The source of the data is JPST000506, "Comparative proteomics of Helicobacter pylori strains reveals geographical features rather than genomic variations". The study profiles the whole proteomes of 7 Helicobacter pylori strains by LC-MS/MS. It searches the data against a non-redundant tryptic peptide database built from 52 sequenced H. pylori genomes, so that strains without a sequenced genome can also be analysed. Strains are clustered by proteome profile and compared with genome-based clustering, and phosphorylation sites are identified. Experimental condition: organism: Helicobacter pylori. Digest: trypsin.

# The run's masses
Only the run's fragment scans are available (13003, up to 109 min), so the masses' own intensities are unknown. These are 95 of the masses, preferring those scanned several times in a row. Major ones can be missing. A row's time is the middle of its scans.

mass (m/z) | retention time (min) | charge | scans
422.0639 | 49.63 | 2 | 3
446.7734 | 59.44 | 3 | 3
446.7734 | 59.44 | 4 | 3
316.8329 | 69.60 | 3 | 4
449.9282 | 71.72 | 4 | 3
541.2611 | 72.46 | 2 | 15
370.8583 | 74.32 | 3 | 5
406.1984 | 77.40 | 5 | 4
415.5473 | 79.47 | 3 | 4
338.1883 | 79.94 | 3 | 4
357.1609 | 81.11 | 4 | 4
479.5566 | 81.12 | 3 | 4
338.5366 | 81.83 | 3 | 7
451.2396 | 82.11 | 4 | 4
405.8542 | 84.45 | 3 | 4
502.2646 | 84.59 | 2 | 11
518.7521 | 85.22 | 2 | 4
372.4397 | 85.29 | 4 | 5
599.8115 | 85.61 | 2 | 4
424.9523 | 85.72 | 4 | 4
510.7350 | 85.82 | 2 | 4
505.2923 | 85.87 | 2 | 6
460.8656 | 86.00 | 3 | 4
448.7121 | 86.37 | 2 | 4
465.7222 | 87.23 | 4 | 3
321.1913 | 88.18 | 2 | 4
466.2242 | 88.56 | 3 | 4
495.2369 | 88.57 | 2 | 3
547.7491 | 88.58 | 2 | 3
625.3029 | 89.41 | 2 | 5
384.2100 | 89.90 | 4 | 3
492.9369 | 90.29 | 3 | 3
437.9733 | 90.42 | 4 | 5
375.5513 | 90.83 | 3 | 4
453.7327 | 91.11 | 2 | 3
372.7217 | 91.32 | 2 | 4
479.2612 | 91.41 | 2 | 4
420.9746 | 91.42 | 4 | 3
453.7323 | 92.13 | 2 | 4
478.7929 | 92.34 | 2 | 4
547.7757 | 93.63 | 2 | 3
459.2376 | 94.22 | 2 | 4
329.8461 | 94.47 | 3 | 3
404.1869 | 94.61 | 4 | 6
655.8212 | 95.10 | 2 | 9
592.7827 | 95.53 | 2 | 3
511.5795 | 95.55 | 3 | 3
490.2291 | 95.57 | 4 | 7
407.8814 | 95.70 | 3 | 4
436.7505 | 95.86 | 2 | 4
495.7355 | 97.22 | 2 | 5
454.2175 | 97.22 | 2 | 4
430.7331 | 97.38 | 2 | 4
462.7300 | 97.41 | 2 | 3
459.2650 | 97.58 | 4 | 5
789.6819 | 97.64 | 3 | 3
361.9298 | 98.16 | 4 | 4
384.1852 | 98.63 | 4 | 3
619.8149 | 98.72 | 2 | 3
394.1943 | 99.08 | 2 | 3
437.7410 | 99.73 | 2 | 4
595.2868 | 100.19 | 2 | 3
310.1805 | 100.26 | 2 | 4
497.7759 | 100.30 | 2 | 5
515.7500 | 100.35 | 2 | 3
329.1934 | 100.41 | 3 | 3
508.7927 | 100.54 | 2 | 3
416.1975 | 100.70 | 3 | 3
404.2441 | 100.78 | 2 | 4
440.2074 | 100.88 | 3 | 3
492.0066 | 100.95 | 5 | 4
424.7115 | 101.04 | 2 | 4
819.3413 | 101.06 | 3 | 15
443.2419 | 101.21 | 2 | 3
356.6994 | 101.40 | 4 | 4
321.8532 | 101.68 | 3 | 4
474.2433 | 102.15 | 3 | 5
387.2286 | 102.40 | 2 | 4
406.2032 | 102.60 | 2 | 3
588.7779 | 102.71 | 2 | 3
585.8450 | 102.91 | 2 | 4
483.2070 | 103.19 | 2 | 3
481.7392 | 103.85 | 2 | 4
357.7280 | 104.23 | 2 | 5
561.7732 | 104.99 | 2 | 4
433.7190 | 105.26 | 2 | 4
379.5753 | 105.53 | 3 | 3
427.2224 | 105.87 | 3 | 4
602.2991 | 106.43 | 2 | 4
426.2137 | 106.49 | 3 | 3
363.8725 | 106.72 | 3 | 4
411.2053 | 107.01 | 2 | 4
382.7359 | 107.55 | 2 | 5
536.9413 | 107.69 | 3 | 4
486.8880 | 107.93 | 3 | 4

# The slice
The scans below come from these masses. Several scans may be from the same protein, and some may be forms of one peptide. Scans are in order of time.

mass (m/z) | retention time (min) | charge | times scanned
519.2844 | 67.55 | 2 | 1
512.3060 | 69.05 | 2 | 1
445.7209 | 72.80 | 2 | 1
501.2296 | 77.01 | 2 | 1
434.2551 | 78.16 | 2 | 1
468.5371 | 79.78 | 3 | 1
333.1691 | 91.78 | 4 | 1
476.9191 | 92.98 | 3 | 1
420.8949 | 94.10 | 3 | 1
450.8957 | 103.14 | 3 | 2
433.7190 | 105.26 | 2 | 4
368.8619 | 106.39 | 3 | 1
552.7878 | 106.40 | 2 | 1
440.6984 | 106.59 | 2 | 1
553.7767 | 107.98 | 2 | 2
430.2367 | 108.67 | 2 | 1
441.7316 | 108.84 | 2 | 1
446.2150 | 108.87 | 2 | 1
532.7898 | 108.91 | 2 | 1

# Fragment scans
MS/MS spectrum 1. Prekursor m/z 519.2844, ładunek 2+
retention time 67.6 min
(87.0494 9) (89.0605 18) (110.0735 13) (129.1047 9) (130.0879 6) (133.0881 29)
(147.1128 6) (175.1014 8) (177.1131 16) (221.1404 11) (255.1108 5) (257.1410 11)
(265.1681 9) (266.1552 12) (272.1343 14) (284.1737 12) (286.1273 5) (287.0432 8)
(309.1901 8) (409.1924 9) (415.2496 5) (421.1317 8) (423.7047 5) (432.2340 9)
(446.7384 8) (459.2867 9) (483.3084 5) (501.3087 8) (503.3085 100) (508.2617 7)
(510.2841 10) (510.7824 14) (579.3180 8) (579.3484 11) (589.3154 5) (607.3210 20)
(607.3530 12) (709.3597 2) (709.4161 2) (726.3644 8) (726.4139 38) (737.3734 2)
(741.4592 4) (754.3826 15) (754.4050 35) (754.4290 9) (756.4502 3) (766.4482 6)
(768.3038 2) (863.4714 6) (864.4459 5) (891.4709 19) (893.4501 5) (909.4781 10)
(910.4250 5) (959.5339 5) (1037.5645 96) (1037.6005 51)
Fragment matches: {"y1 +K": 147.1128, "y2 +H": 284.1737, "y6": 766.4482, "b2 +RD": 272.1343, "b3 +H": 409.1924, "b4 +V": 508.2617, "b5 +V": 607.3210, "b6 +F": 754.4050, "b7 +H": 891.4709, "y1-NH3": 130.0879, "y4-NH3(2+)": 257.1410, "y7-NH3": 864.4459, "y7-H2O(2+)": 432.2340, "b2-NH3": 255.1108, "b5-H2O": 589.3154, "b6-NH3": 737.3734, "precursor-H2O(2+)": 510.2841, "precursor-NH3(2+)": 510.7824, "precursor": 1037.5645, "immonium H": 110.0735}
Top candidate: RDHVVFHK - very strong
Protein: site-specific DNA-methyltransferase (adenine-specific) (C2842_07025, A0AAN1MXD9)

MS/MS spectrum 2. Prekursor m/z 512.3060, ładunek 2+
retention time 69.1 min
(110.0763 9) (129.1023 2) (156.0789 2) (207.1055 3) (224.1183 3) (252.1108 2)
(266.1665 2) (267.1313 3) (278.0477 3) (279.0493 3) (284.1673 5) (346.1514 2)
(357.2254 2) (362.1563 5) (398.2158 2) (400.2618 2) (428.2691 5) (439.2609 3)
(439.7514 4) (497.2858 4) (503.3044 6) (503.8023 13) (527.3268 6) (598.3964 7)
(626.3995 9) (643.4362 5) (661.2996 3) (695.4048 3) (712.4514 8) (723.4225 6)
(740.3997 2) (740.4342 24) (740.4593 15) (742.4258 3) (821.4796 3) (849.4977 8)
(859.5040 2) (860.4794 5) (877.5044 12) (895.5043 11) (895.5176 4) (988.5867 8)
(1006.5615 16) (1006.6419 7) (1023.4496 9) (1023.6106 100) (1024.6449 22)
Fragment matches: {"y2 +HK": 284.1673, "y3 +N": 398.2158, "y4 +V": 497.2858, "b3 +RSL": 357.2254, "b4 +A": 428.2691, "b5 +V": 527.3268, "b6 +V": 626.3995, "b7 +N": 740.4342, "b8 +H": 877.5044, "b8(2+)": 439.2609, "y1-H2O": 129.1023, "y8-H2O": 849.4977, "b7-NH3": 723.4225, "b8-H2O": 859.5040, "b8-NH3": 860.4794, "a7": 712.4514, "precursor-H2O(2+)": 503.3044, "precursor-NH3(2+)": 503.8023, "precursor": 1023.6106}
Top candidate: RSLAVVNHK - very strong
Protein: Fumarate hydratase class II (fumC, Q9ZJQ9)

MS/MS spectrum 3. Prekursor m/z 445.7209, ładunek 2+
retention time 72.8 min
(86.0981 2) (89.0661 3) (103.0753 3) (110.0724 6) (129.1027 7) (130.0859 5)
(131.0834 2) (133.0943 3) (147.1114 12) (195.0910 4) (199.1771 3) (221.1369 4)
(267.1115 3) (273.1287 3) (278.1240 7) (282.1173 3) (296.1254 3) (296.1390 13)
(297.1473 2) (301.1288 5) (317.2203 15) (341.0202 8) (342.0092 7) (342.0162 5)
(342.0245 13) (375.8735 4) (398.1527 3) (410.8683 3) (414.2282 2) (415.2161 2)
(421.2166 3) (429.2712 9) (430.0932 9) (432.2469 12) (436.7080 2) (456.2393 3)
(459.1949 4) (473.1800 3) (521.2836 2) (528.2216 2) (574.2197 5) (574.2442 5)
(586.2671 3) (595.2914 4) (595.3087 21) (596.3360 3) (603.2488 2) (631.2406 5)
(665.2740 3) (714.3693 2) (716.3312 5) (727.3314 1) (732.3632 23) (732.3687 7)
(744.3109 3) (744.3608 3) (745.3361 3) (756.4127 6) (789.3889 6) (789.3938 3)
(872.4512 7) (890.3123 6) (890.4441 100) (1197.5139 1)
Fragment matches: {"y1 +K": 147.1114, "y3 +GL": 317.2203, "y4 +N[Deamidated]": 432.2469, "y5 +Y": 595.3087, "y6 +H": 732.3687, "y7 +G": 789.3889, "b3 +TGH": 296.1390, "b4 +Y": 459.1949, "b5 +N[Deamidated]": 574.2197, "b6 +G": 631.2406, "y1-H2O": 129.1027, "y1-NH3": 130.0859, "y4-NH3": 415.2161, "b3-H2O": 278.1240, "a2": 131.0834, "a6": 603.2488, "precursor-H2O(2+)": 436.7080, "internal GHYN[Deamidated]": 473.1800, "immonium L/I": 86.0981, "immonium H": 110.0724}
Top candidate: TGHYN[Deamidated]GLK - very strong
Protein: Acetone carboxylase subunit alpha (AM496_06920, A0ABD4B4G7)

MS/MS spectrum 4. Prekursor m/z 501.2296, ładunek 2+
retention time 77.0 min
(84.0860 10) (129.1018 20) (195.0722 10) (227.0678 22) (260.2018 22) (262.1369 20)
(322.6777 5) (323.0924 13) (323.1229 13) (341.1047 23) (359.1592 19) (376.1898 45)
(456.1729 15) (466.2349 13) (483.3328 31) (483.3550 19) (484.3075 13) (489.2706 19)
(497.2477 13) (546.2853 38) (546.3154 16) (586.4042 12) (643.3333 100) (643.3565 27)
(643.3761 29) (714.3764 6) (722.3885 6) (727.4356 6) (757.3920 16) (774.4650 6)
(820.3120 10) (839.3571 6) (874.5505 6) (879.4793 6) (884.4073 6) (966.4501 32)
Fragment matches: {"y2 +DK": 262.1369, "y3 +N": 376.1898, "y4 +I": 489.2706, "y5 +G": 546.2853, "y6 +P": 643.3333, "y7 +N": 757.3920, "b4": 456.1729, "y1-H2O": 129.1018, "y3-NH3": 359.1592, "b2-H2O": 227.0678, "b3-H2O": 341.1047}
Top candidate: EDNPGINDK - very strong
Protein: Acetone carboxylase subunit alpha (AM496_06920, A0ABD4B4G7)

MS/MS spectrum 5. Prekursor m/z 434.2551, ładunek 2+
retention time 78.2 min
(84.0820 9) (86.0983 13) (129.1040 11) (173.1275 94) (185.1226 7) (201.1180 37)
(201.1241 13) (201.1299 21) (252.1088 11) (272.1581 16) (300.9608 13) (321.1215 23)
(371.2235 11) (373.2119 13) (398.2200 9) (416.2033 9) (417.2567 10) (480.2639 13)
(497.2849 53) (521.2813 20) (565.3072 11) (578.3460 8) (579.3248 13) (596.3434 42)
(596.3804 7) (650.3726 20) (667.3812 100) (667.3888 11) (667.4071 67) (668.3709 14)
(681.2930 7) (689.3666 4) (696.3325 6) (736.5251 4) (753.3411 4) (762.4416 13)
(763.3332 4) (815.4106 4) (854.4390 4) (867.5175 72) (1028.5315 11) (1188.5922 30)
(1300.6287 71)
Against scan 2, this peptide measures about 156.10 Da lighter. Recurring here: scan 2's y3 and y4. Shifted by that mass: that scan's b3 to 201.1241 (b2 here), b5 to 371.2235 (b4 here).
Fragment matches: {"y3 +NHK": 398.2200, "y4 +V": 497.2849, "y5 +V": 596.3434, "y6 +A": 667.3888, "b2 +SL": 201.1241, "b3 +A": 272.1581, "b4 +V": 371.2235, "y1-H2O": 129.1040, "y4-NH3": 480.2639, "y5-NH3": 579.3248, "y6-NH3": 650.3726, "a2": 173.1275, "immonium K-NH3": 84.0820, "immonium L/I": 86.0983}
Top candidate: SLAVVNHK - strong
Protein: Fumarate hydratase class II (fumC, Q9ZJQ9)

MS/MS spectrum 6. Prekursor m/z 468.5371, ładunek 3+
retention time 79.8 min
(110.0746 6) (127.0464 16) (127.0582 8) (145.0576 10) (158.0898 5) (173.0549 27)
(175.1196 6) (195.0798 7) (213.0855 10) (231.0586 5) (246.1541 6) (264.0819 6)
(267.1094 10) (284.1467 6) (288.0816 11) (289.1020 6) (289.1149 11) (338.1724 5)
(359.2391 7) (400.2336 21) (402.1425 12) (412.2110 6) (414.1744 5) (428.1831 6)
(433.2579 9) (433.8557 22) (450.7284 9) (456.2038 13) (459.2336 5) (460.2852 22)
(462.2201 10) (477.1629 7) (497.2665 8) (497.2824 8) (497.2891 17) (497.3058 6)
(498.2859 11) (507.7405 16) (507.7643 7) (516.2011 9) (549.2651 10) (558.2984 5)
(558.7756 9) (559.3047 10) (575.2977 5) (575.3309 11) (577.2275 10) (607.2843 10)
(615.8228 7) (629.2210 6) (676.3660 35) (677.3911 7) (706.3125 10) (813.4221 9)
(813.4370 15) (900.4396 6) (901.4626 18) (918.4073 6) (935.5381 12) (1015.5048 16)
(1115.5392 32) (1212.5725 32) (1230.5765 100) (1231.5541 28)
Fragment matches: {"y1 +R": 175.1196, "y2 +A": 246.1541, "y3 +L": 359.2391, "y4 +T": 460.2852, "y6 +TD": 676.3660, "y7 +H": 813.4221, "y8 +S": 900.4396, "y8(2+)": 450.7284, "y10(2+) +TD": 558.7756, "y11 +D": 1231.5541, "b2 +GD": 173.0549, "b3 +D": 288.0816, "y1-NH3": 158.0898, "y5-NH3": 558.2984, "y11-H2O(2+)": 607.2843}
Top candidate: GDDTDSHTDTLAR - very strong
Protein: Agmatine deiminase (HGK51_00240, A0ABD7CA78) (or a close relative)

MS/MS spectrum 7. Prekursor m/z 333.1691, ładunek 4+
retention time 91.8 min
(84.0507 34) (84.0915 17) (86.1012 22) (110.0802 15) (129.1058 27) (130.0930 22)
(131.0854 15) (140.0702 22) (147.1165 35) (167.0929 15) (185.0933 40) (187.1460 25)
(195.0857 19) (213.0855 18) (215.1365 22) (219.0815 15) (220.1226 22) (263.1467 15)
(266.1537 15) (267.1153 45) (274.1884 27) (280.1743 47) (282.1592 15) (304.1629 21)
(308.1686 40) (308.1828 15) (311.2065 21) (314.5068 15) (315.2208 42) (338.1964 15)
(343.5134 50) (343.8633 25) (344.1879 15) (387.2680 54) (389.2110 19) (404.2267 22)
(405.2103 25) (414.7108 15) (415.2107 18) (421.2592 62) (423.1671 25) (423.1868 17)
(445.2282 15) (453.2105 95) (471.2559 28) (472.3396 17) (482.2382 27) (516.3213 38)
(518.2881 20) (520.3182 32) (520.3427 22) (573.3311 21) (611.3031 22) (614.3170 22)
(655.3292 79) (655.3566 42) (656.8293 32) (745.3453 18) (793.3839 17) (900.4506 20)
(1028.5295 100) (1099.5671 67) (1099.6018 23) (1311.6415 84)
Fragment matches: {"y3 +MHK": 415.2107, "y6(2+) +RQE": 414.7108, "y7(2+) +L": 471.2559, "y7(3+)": 314.5068, "y8 +S": 1028.5295, "y8(3+)": 343.5134, "y9 +A": 1099.5671, "b2-H2O": 213.0855}
Top candidate: ETASLRQEMHK - strong
Protein: Apolipoprotein A-I (APOA1, P15497, Bos taurus), a common contaminant

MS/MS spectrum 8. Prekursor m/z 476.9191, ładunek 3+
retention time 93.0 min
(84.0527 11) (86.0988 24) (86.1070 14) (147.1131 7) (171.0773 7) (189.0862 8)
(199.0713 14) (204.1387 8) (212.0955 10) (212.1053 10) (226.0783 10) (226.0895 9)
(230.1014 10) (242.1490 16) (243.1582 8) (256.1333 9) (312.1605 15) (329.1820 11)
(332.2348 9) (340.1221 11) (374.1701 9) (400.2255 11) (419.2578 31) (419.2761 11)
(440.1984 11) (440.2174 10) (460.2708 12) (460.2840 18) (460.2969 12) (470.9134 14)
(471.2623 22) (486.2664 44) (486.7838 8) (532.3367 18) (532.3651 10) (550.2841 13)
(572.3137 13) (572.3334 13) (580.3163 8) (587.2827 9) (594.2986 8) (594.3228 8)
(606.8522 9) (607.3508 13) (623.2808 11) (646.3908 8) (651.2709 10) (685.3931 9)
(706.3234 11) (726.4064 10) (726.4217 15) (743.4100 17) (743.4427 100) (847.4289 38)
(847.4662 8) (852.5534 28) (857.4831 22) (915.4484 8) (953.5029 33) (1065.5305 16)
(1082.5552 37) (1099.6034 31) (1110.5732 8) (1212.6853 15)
Fragment matches: {"y1 +K": 147.1131, "y2 +K[Carbamidomethyl]": 332.2348, "y3 +S": 419.2578, "y4 +L": 532.3367, "y5 +N": 646.3908, "y6 +P": 743.4427, "y7 +N": 857.4831, "y8(2+) +N": 486.2664, "y9 +Q": 1099.6034, "y10 +L": 1212.6853, "y6-NH3": 726.4217, "y8-H2O": 953.5029, "y9-NH3": 1082.5552, "b2-H2O": 199.0713, "b3-H2O": 312.1605, "b4-H2O": 440.2174, "a2": 189.0862, "precursor-H2O(3+)": 470.9134, "internal NP": 212.1053, "internal LQ": 242.1490, "internal SLQ": 329.1820, "immonium L/I": 86.0988}
Top candidate: ESLQNNPNLSK[Carbamidomethyl]K - moderate or ESLQNNPNLSKK[Carbamidomethyl] - very weak
These differ only in where the modification sits.
Protein: Hydrogenase/urease maturation factor HypB (hypB, O25560)

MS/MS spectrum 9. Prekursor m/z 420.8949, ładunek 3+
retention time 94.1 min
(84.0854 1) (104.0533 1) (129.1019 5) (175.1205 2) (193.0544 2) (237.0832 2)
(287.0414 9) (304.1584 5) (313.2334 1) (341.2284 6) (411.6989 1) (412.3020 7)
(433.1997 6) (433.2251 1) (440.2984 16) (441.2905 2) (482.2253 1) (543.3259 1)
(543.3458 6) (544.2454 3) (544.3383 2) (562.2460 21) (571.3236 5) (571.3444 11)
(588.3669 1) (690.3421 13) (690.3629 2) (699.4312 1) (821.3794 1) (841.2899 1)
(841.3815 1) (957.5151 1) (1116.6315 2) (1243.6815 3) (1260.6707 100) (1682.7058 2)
Fragment matches: {"y1 +R": 175.1205, "y2 +E": 304.1584, "y3 +E": 433.1997, "y4 +E": 562.2460, "y5 +K": 690.3421, "y6 +M": 821.3794, "b3 +RLA": 341.2284, "b4 +V": 440.2984, "b5 +M": 571.3444, "b6 +K": 699.4312, "b8 +EE": 957.5151, "y4-H2O": 544.2454, "a3": 313.2334, "a4": 412.3020, "a5": 543.3458, "precursor": 1260.6707, "immonium M": 104.0533}
Top candidate: RLAVMKEEER - very strong
Protein: DUF1104 domain-containing protein (HGK51_00600, A0ABD7CAW1)

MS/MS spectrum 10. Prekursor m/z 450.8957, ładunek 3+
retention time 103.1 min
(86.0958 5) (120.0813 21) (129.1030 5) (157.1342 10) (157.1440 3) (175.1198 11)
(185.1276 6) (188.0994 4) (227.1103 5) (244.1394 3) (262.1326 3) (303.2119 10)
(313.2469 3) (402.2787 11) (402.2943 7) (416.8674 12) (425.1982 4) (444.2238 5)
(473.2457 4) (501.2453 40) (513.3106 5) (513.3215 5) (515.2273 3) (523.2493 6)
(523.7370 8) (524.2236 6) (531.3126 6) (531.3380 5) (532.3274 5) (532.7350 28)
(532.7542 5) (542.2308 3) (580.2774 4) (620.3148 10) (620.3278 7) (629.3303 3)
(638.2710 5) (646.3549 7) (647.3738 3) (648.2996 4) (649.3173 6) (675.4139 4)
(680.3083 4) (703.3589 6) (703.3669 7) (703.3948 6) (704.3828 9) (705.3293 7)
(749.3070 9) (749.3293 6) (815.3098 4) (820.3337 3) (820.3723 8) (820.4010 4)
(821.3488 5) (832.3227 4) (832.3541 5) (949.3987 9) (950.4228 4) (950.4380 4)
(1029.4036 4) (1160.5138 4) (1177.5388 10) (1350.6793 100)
Fragment matches: {"y1 +R": 175.1198, "y2 +K": 303.2119, "y3 +V": 402.2787, "y5 +DE": 646.3549, "y6 +G": 703.3669, "b2 +SR": 244.1394, "b4 +AE": 444.2238, "b5 +G": 501.2453, "b6 +F": 648.2996, "b7 +G": 705.3293, "b8 +D": 820.3723, "b9 +E": 949.3987, "y4-H2O": 513.3106, "y5-NH3": 629.3303, "b2-NH3": 227.1103, "b11-NH3(2+)": 580.2774, "a5": 473.2457, "a6": 620.3148, "precursor": 1350.6793, "immonium F": 120.0813}
Top candidate: SRAEGFGDEVKR - very strong
Protein: Glutamyl-tRNA(Gln) amidotransferase subunit A (gatA, A0A7K1P0N0)

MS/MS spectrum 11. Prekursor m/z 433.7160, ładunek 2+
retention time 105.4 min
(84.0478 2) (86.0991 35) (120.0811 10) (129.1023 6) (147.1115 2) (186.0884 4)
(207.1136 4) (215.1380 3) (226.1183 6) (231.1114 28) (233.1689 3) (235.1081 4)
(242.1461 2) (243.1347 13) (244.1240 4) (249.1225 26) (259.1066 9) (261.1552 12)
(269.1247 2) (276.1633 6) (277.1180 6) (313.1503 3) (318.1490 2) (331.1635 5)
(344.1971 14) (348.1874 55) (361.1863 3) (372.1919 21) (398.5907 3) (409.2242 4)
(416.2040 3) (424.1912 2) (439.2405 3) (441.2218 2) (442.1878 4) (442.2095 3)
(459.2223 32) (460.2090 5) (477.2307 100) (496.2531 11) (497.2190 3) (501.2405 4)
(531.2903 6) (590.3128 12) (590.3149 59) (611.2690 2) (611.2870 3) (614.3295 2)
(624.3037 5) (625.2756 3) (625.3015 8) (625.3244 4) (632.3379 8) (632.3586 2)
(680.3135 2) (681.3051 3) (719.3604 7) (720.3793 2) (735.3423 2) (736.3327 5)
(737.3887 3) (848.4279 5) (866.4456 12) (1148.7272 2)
Fragment matches: {"y1 +K": 147.1115, "y2 +N": 261.1552, "y3 +S": 348.1874, "y4 +E": 477.2307, "y5 +I": 590.3149, "y6 +F": 737.3887, "b2 +EF": 277.1180, "y1-H2O": 129.1023, "y3-NH3": 331.1635, "y4-H2O": 459.2223, "y4-NH3": 460.2090, "b2-H2O": 259.1066, "b3-H2O": 372.1919, "b4-H2O": 501.2405, "a2": 249.1225, "internal IE-CO": 215.1380, "internal IE": 243.1347, "immonium F": 120.0811}
Top candidate: EFIESNK - very strong
Protein: Translation initiation factor IF-3 (infC, P55973)

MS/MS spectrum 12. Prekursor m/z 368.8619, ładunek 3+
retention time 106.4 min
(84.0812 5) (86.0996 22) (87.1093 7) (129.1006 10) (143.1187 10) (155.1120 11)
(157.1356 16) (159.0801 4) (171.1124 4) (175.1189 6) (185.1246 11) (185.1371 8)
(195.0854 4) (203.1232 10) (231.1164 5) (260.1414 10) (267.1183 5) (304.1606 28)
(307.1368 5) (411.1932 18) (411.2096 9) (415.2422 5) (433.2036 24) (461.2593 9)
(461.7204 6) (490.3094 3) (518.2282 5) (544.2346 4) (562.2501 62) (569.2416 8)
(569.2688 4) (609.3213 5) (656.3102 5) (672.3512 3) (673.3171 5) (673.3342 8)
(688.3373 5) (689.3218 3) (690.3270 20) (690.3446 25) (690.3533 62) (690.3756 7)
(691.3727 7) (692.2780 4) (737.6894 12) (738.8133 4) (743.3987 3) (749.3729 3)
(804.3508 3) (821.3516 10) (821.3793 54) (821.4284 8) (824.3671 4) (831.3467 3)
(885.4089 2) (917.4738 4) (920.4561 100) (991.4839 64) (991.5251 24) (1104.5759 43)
Compared with scan 9, the neutral mass is about 156.10 Da lighter. Recurring here: that scan's y1, y2, y3, y4, y5 and y6. Moved by the same mass: that scan's b5 to 415.2422 (b4 here).
Fragment matches: {"y1 +R": 175.1189, "y2 +E": 304.1606, "y3 +E": 433.2036, "y4 +E": 562.2501, "y5 +K": 690.3446, "y6 +M": 821.3793, "y6(2+)": 411.1932, "y7 +V": 920.4561, "y8 +A": 991.4839, "b4": 415.2422, "y4-H2O": 544.2346, "y5-NH3": 673.3171, "y6-NH3": 804.3508, "a2": 157.1356, "precursor": 1104.5759, "internal AV-CO": 143.1187, "internal AV": 171.1124, "internal VM-CO": 203.1232, "internal VM": 231.1164, "internal MK": 260.1414, "internal MKEE": 518.2282, "immonium K-NH3": 84.0812}
Top candidate: LAVMKEEER - very strong
Protein: DUF1104 domain-containing protein (HGK51_00600, A0ABD7CAW1)

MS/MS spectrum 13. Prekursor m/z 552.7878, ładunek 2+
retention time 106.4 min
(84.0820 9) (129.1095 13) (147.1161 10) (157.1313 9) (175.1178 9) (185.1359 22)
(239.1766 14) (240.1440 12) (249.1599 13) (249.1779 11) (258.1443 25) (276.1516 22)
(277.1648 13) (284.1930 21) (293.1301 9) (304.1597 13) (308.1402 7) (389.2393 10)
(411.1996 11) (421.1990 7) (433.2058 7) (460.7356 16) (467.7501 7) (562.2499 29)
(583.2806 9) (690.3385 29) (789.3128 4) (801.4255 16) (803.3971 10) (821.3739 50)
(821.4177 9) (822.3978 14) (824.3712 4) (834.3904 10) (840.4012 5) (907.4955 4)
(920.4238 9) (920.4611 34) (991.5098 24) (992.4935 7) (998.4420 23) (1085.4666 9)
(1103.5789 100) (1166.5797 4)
The same neutral mass as scan 12, at another charge and at about the same time. The peaks in common include scan 12's y1, y2, y3, y4, y5, y6, y6(2+) and y7.
Fragment matches: {"y1 +R": 175.1178, "y2 +E": 304.1597, "y3 +E": 433.2058, "y4 +E": 562.2499, "y5 +K": 690.3385, "y6 +M": 821.3739, "y6(2+)": 411.1996, "y7 +V": 920.4611, "y7(2+)": 460.7356, "b3 +LAV": 284.1930, "b7": 801.4255, "a2": 157.1313, "immonium K-NH3": 84.0820}
Top candidate: LAVMKEEER - very strong
Protein: DUF1104 domain-containing protein (HGK51_00600, A0ABD7CAW1)

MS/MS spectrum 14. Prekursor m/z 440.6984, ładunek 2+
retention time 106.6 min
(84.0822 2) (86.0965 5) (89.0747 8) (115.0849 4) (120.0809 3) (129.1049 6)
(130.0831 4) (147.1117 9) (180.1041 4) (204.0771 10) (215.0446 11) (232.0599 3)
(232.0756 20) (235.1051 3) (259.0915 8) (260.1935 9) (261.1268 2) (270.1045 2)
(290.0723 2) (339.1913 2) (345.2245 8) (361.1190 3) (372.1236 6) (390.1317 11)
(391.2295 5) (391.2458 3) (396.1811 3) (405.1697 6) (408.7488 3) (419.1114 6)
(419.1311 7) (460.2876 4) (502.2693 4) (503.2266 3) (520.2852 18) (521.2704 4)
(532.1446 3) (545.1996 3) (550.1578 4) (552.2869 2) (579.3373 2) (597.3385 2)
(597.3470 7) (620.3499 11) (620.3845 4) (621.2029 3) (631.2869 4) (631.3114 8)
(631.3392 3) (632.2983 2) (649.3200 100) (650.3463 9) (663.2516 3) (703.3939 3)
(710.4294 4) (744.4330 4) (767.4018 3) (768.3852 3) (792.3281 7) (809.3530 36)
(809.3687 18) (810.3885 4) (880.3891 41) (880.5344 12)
Fragment matches: {"y1 +K": 147.1117, "y2 +L": 260.1935, "y4 +EM": 520.2852, "y5 +E": 649.3200, "y6 +C[Carbamidomethyl]": 809.3530, "b2 +AC[Carbamidomethyl]": 232.0756, "b3 +E": 361.1190, "b5 +EM": 621.2029, "y4-H2O": 502.2693, "y5-H2O": 631.3114, "y5-NH3": 632.2983, "y6-NH3": 792.3281, "y6-H2O(2+)": 396.1811, "a2": 204.0771, "precursor": 880.3891, "internal EE": 259.0915, "internal EEM-H2O": 372.1236, "internal EEM": 390.1317, "immonium K-NH3": 84.0822, "immonium L/I": 86.0965}
Top candidate: AC[Carbamidomethyl]EEMLK - very strong
Protein: Cadmium, zinc and cobalt-transporting ATPase (cadA, Q59465)

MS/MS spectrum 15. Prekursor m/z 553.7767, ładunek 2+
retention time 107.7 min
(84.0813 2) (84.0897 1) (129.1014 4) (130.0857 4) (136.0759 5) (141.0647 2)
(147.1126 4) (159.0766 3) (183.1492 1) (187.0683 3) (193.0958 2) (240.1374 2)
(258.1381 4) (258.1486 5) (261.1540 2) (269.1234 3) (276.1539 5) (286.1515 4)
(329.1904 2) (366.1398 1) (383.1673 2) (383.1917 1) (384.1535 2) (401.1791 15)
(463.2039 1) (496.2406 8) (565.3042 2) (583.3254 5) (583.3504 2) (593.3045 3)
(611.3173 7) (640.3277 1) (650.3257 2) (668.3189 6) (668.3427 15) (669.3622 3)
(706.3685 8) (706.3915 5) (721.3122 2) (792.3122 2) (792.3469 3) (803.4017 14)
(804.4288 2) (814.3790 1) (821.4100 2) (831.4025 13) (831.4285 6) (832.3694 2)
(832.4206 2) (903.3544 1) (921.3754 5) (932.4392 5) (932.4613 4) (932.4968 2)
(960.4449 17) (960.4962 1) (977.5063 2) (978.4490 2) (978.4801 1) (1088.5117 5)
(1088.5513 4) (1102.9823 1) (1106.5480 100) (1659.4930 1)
Fragment matches: {"y1 +K": 147.1126, "y2 +E": 276.1539, "y4 +GY": 496.2406, "y7 +DPI": 821.4100, "y8 +R": 977.5063, "b2 +ER": 286.1515, "b3 +D": 401.1791, "b5 +PI": 611.3173, "b6 +G": 668.3427, "b7 +Y": 831.4025, "b8 +E": 960.4449, "y1-H2O": 129.1014, "y1-NH3": 130.0857, "y2-H2O": 258.1486, "y7-H2O": 803.4017, "b2-NH3": 269.1234, "b3-H2O": 383.1673, "b3-NH3": 384.1535, "b5-H2O": 593.3045, "b6-H2O": 650.3257, "b7-NH3": 814.3790, "a5": 583.3254, "precursor": 1106.5480, "internal DPIG": 383.1917, "immonium K-NH3": 84.0813, "immonium Y": 136.0759}
Top candidate: ERDPIGYEK - very strong
Protein: Acetone carboxylase subunit alpha (AM496_06920, A0ABD4B4G7)

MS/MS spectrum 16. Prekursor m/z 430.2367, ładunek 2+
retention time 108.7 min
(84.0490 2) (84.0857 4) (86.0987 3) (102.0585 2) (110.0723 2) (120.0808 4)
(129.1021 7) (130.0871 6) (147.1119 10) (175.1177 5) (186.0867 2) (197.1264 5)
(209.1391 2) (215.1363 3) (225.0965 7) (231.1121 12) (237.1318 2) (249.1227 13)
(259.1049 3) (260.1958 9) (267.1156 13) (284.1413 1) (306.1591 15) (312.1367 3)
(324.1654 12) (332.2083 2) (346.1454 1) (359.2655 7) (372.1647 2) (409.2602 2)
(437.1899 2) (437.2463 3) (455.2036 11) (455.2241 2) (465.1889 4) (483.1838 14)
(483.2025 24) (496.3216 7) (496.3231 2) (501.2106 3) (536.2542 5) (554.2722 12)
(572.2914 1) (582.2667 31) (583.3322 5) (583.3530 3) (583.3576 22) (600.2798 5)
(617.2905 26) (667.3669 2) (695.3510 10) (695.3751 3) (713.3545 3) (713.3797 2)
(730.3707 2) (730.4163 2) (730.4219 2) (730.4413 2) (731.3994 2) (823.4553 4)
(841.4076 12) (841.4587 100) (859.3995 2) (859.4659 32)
Fragment matches: {"y1 +K": 147.1119, "y2 +I": 260.1958, "y3 +V": 359.2655, "y4 +H": 496.3231, "y5 +S": 583.3576, "y6 +F": 730.4219, "b4": 501.2106, "b5 +V": 600.2798, "b6 +I": 713.3545, "y1-H2O": 129.1021, "y1-NH3": 130.0871, "b2-H2O": 259.1049, "b3-H2O": 346.1454, "b4-H2O": 483.2025, "b5-H2O": 582.2667, "b6-H2O": 695.3510, "a2": 249.1227, "precursor": 859.4659, "internal SHV": 324.1654, "internal FSH": 372.1647, "internal SHVI": 437.2463, "immonium L/I": 86.0987, "immonium H": 110.0723, "immonium F": 120.0808}
Top candidate: EFSHVIK - very strong
Protein: a variant or close relative of Aspartate ammonia-lyase (aspA, P56149)

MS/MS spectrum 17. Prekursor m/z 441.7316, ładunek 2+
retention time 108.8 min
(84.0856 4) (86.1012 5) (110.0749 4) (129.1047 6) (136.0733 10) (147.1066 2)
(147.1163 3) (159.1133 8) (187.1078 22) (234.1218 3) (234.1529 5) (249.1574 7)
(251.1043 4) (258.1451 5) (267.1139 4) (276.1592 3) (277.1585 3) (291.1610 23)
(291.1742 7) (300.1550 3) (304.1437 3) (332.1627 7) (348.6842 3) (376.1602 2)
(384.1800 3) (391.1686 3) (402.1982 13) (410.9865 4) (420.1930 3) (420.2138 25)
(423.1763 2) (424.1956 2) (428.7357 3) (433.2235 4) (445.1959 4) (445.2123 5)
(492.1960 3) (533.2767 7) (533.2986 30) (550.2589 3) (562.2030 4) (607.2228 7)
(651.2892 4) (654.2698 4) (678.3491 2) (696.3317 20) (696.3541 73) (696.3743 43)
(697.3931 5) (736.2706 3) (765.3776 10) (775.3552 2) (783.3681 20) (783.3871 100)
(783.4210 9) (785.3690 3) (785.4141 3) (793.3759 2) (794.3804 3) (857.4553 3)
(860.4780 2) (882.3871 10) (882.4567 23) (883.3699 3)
Fragment matches: {"y3 +GSK": 291.1610, "y4 +E": 420.2138, "y5 +I": 533.2986, "y6 +Y": 696.3541, "y6(2+)": 348.6842, "y7 +S": 783.3871, "b2 +VS": 187.1078, "y4-H2O": 402.1982, "y5-H2O(2+)": 258.1451, "y6-H2O": 678.3491, "y7-H2O": 765.3776, "b3-H2O": 332.1627, "a2": 159.1133, "precursor-NH3(2+)": 433.2235, "precursor": 882.4567, "internal SY": 251.1043, "internal IEG": 300.1550, "immonium Y": 136.0733}
Top candidate: VSYIEGSK - very strong
Protein: Bifunctional enzyme IspD/IspF (ispDF, A0AAE7PEU7)

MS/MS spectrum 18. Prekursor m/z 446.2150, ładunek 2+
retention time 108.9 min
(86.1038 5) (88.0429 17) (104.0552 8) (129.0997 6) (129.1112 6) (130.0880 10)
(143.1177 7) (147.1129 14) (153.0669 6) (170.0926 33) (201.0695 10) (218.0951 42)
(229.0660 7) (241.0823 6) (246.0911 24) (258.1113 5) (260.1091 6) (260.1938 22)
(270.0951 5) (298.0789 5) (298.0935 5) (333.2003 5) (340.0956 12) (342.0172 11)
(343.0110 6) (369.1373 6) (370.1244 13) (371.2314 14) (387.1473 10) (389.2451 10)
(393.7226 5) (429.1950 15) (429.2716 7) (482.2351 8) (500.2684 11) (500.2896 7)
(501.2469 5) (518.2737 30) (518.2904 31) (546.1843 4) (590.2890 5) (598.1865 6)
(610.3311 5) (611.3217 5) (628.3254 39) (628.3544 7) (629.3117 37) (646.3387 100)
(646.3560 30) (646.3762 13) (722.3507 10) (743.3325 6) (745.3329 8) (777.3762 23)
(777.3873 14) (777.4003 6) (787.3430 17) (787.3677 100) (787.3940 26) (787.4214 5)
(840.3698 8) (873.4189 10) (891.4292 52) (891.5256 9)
Fragment matches: {"y1 +K": 147.1129, "y2 +L": 260.1938, "y3 +E": 389.2451, "y4 +E": 518.2904, "y5 +Q": 646.3387, "y6 +M": 777.3762, "b2 +NM": 246.0911, "b6": 745.3329, "y1-NH3": 130.0880, "y3-H2O": 371.2314, "y4-H2O": 500.2684, "y4-NH3": 501.2469, "y5-H2O": 628.3254, "y5-NH3": 629.3117, "b2-NH3": 229.0660, "a2": 218.0951, "precursor": 891.4292, "internal MQ": 260.1091, "immonium M": 104.0552}
Top candidate: NMQEELK - very strong
Protein: Agmatine deiminase (HGK51_00240, A0ABD7CA78)

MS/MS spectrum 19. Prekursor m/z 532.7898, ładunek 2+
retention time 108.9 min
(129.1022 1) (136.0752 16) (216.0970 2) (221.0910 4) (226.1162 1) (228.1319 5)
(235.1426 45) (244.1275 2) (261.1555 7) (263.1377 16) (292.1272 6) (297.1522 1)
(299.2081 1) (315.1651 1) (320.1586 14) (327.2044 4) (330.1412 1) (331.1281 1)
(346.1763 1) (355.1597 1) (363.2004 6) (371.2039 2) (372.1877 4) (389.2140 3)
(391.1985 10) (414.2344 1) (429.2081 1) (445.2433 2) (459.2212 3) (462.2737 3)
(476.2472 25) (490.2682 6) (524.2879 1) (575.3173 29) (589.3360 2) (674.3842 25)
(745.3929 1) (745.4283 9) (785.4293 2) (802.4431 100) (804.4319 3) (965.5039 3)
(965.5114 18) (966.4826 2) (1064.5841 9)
Fragment matches: {"y2 +NK": 261.1555, "y3 +Q": 389.2140, "y4 +S": 476.2472, "y5 +V": 575.3173, "y6 +V": 674.3842, "y7 +A": 745.4283, "y8 +G": 802.4431, "y9 +Y": 965.5039, "b2 +VY": 263.1377, "b3 +G": 320.1586, "b4 +A": 391.1985, "b5 +V": 490.2682, "b6 +V": 589.3360, "b8 +SQ": 804.4319, "y1-H2O": 129.1022, "y2-NH3": 244.1275, "y3-H2O": 371.2039, "y3-NH3": 372.1877, "y4-NH3": 459.2212, "y8-NH3": 785.4293, "a2": 235.1426, "a4": 363.2004, "a5": 462.2737, "internal SQ": 216.0970, "internal YG": 221.0910, "internal YGA": 292.1272, "internal VSQ": 315.1651, "internal GAVV": 327.2044, "internal SQN": 330.1412, "internal VVSQ": 414.2344, "internal VSQN": 429.2081, "immonium Y": 136.0752}
Top candidate: VYGAVVSQNK - very strong
Protein: Acetone carboxylase subunit alpha (AM496_06920, A0ABD4B4G7)

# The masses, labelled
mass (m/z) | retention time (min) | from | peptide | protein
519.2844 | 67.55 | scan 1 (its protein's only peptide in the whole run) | RDHVVFHK | site-specific DNA-methyltransferase (adenine-specific) (A0AAN1MXD9) (rests on one peptide)
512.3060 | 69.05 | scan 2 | RSLAVVNHK | fumC
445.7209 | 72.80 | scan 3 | TGHYN[Deamidated]GLK | Acetone carboxylase subunit alpha (A0ABD4B4G7)
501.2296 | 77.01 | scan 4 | EDNPGINDK | Acetone carboxylase subunit alpha (A0ABD4B4G7)
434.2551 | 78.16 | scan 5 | SLAVVNHK | fumC
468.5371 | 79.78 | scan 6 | GDDTDSHTDTLAR | Agmatine deiminase (A0ABD7CA78) (or a close relative)
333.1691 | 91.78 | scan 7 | ETASLRQEMHK | APOA1 of Bos taurus, a contaminant
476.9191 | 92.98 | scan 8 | ESLQNNPNLSK[Carbamidomethyl]K (site uncertain) | hypB
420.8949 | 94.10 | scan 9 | RLAVMKEEER | DUF1104 domain-containing protein (A0ABD7CAW1)
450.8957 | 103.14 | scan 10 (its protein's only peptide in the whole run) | SRAEGFGDEVKR | gatA (rests on one peptide)
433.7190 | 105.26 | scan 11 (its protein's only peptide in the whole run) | EFIESNK | infC (rests on one peptide)
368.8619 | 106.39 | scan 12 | LAVMKEEER | DUF1104 domain-containing protein (A0ABD7CAW1)
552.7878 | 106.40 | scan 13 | LAVMKEEER | DUF1104 domain-containing protein (A0ABD7CAW1)
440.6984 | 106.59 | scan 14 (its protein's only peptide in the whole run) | AC[Carbamidomethyl]EEMLK | cadA (rests on one peptide)
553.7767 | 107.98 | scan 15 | ERDPIGYEK | Acetone carboxylase subunit alpha (A0ABD4B4G7)
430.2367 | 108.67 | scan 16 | EFSHVIK | a variant or close relative of aspA
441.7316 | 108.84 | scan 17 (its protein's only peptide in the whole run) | VSYIEGSK | ispDF (rests on one peptide)
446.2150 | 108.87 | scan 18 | NMQEELK | Agmatine deiminase (A0ABD7CA78)
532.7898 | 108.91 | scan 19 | VYGAVVSQNK | Acetone carboxylase subunit alpha (A0ABD4B4G7)

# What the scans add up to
- Scans 2 and 5: 2 peptides of Fumarate hydratase class II (fumC, Q9ZJQ9). These scans cover residues 52-60 of its 463 residues.
- Scans 3, 4, 15 and 19: 4 peptides of Acetone carboxylase subunit alpha (AM496_06920, A0ABD4B4G7). These scans cover residues 25-32, 38-46, 115-123 and 644-653 of its 765 residues.
- Scans 6 and 18: 2 peptides of Agmatine deiminase (HGK51_00240, A0ABD7CA78). These scans cover residues 196-208 and 233-239 of its 330 residues. 1 of the peptides could also come from a close relative.
- Scans 9, 12 and 13: 2 peptides of DUF1104 domain-containing protein (HGK51_00600, A0ABD7CAW1). These scans cover residues 54-63 of its 145 residues.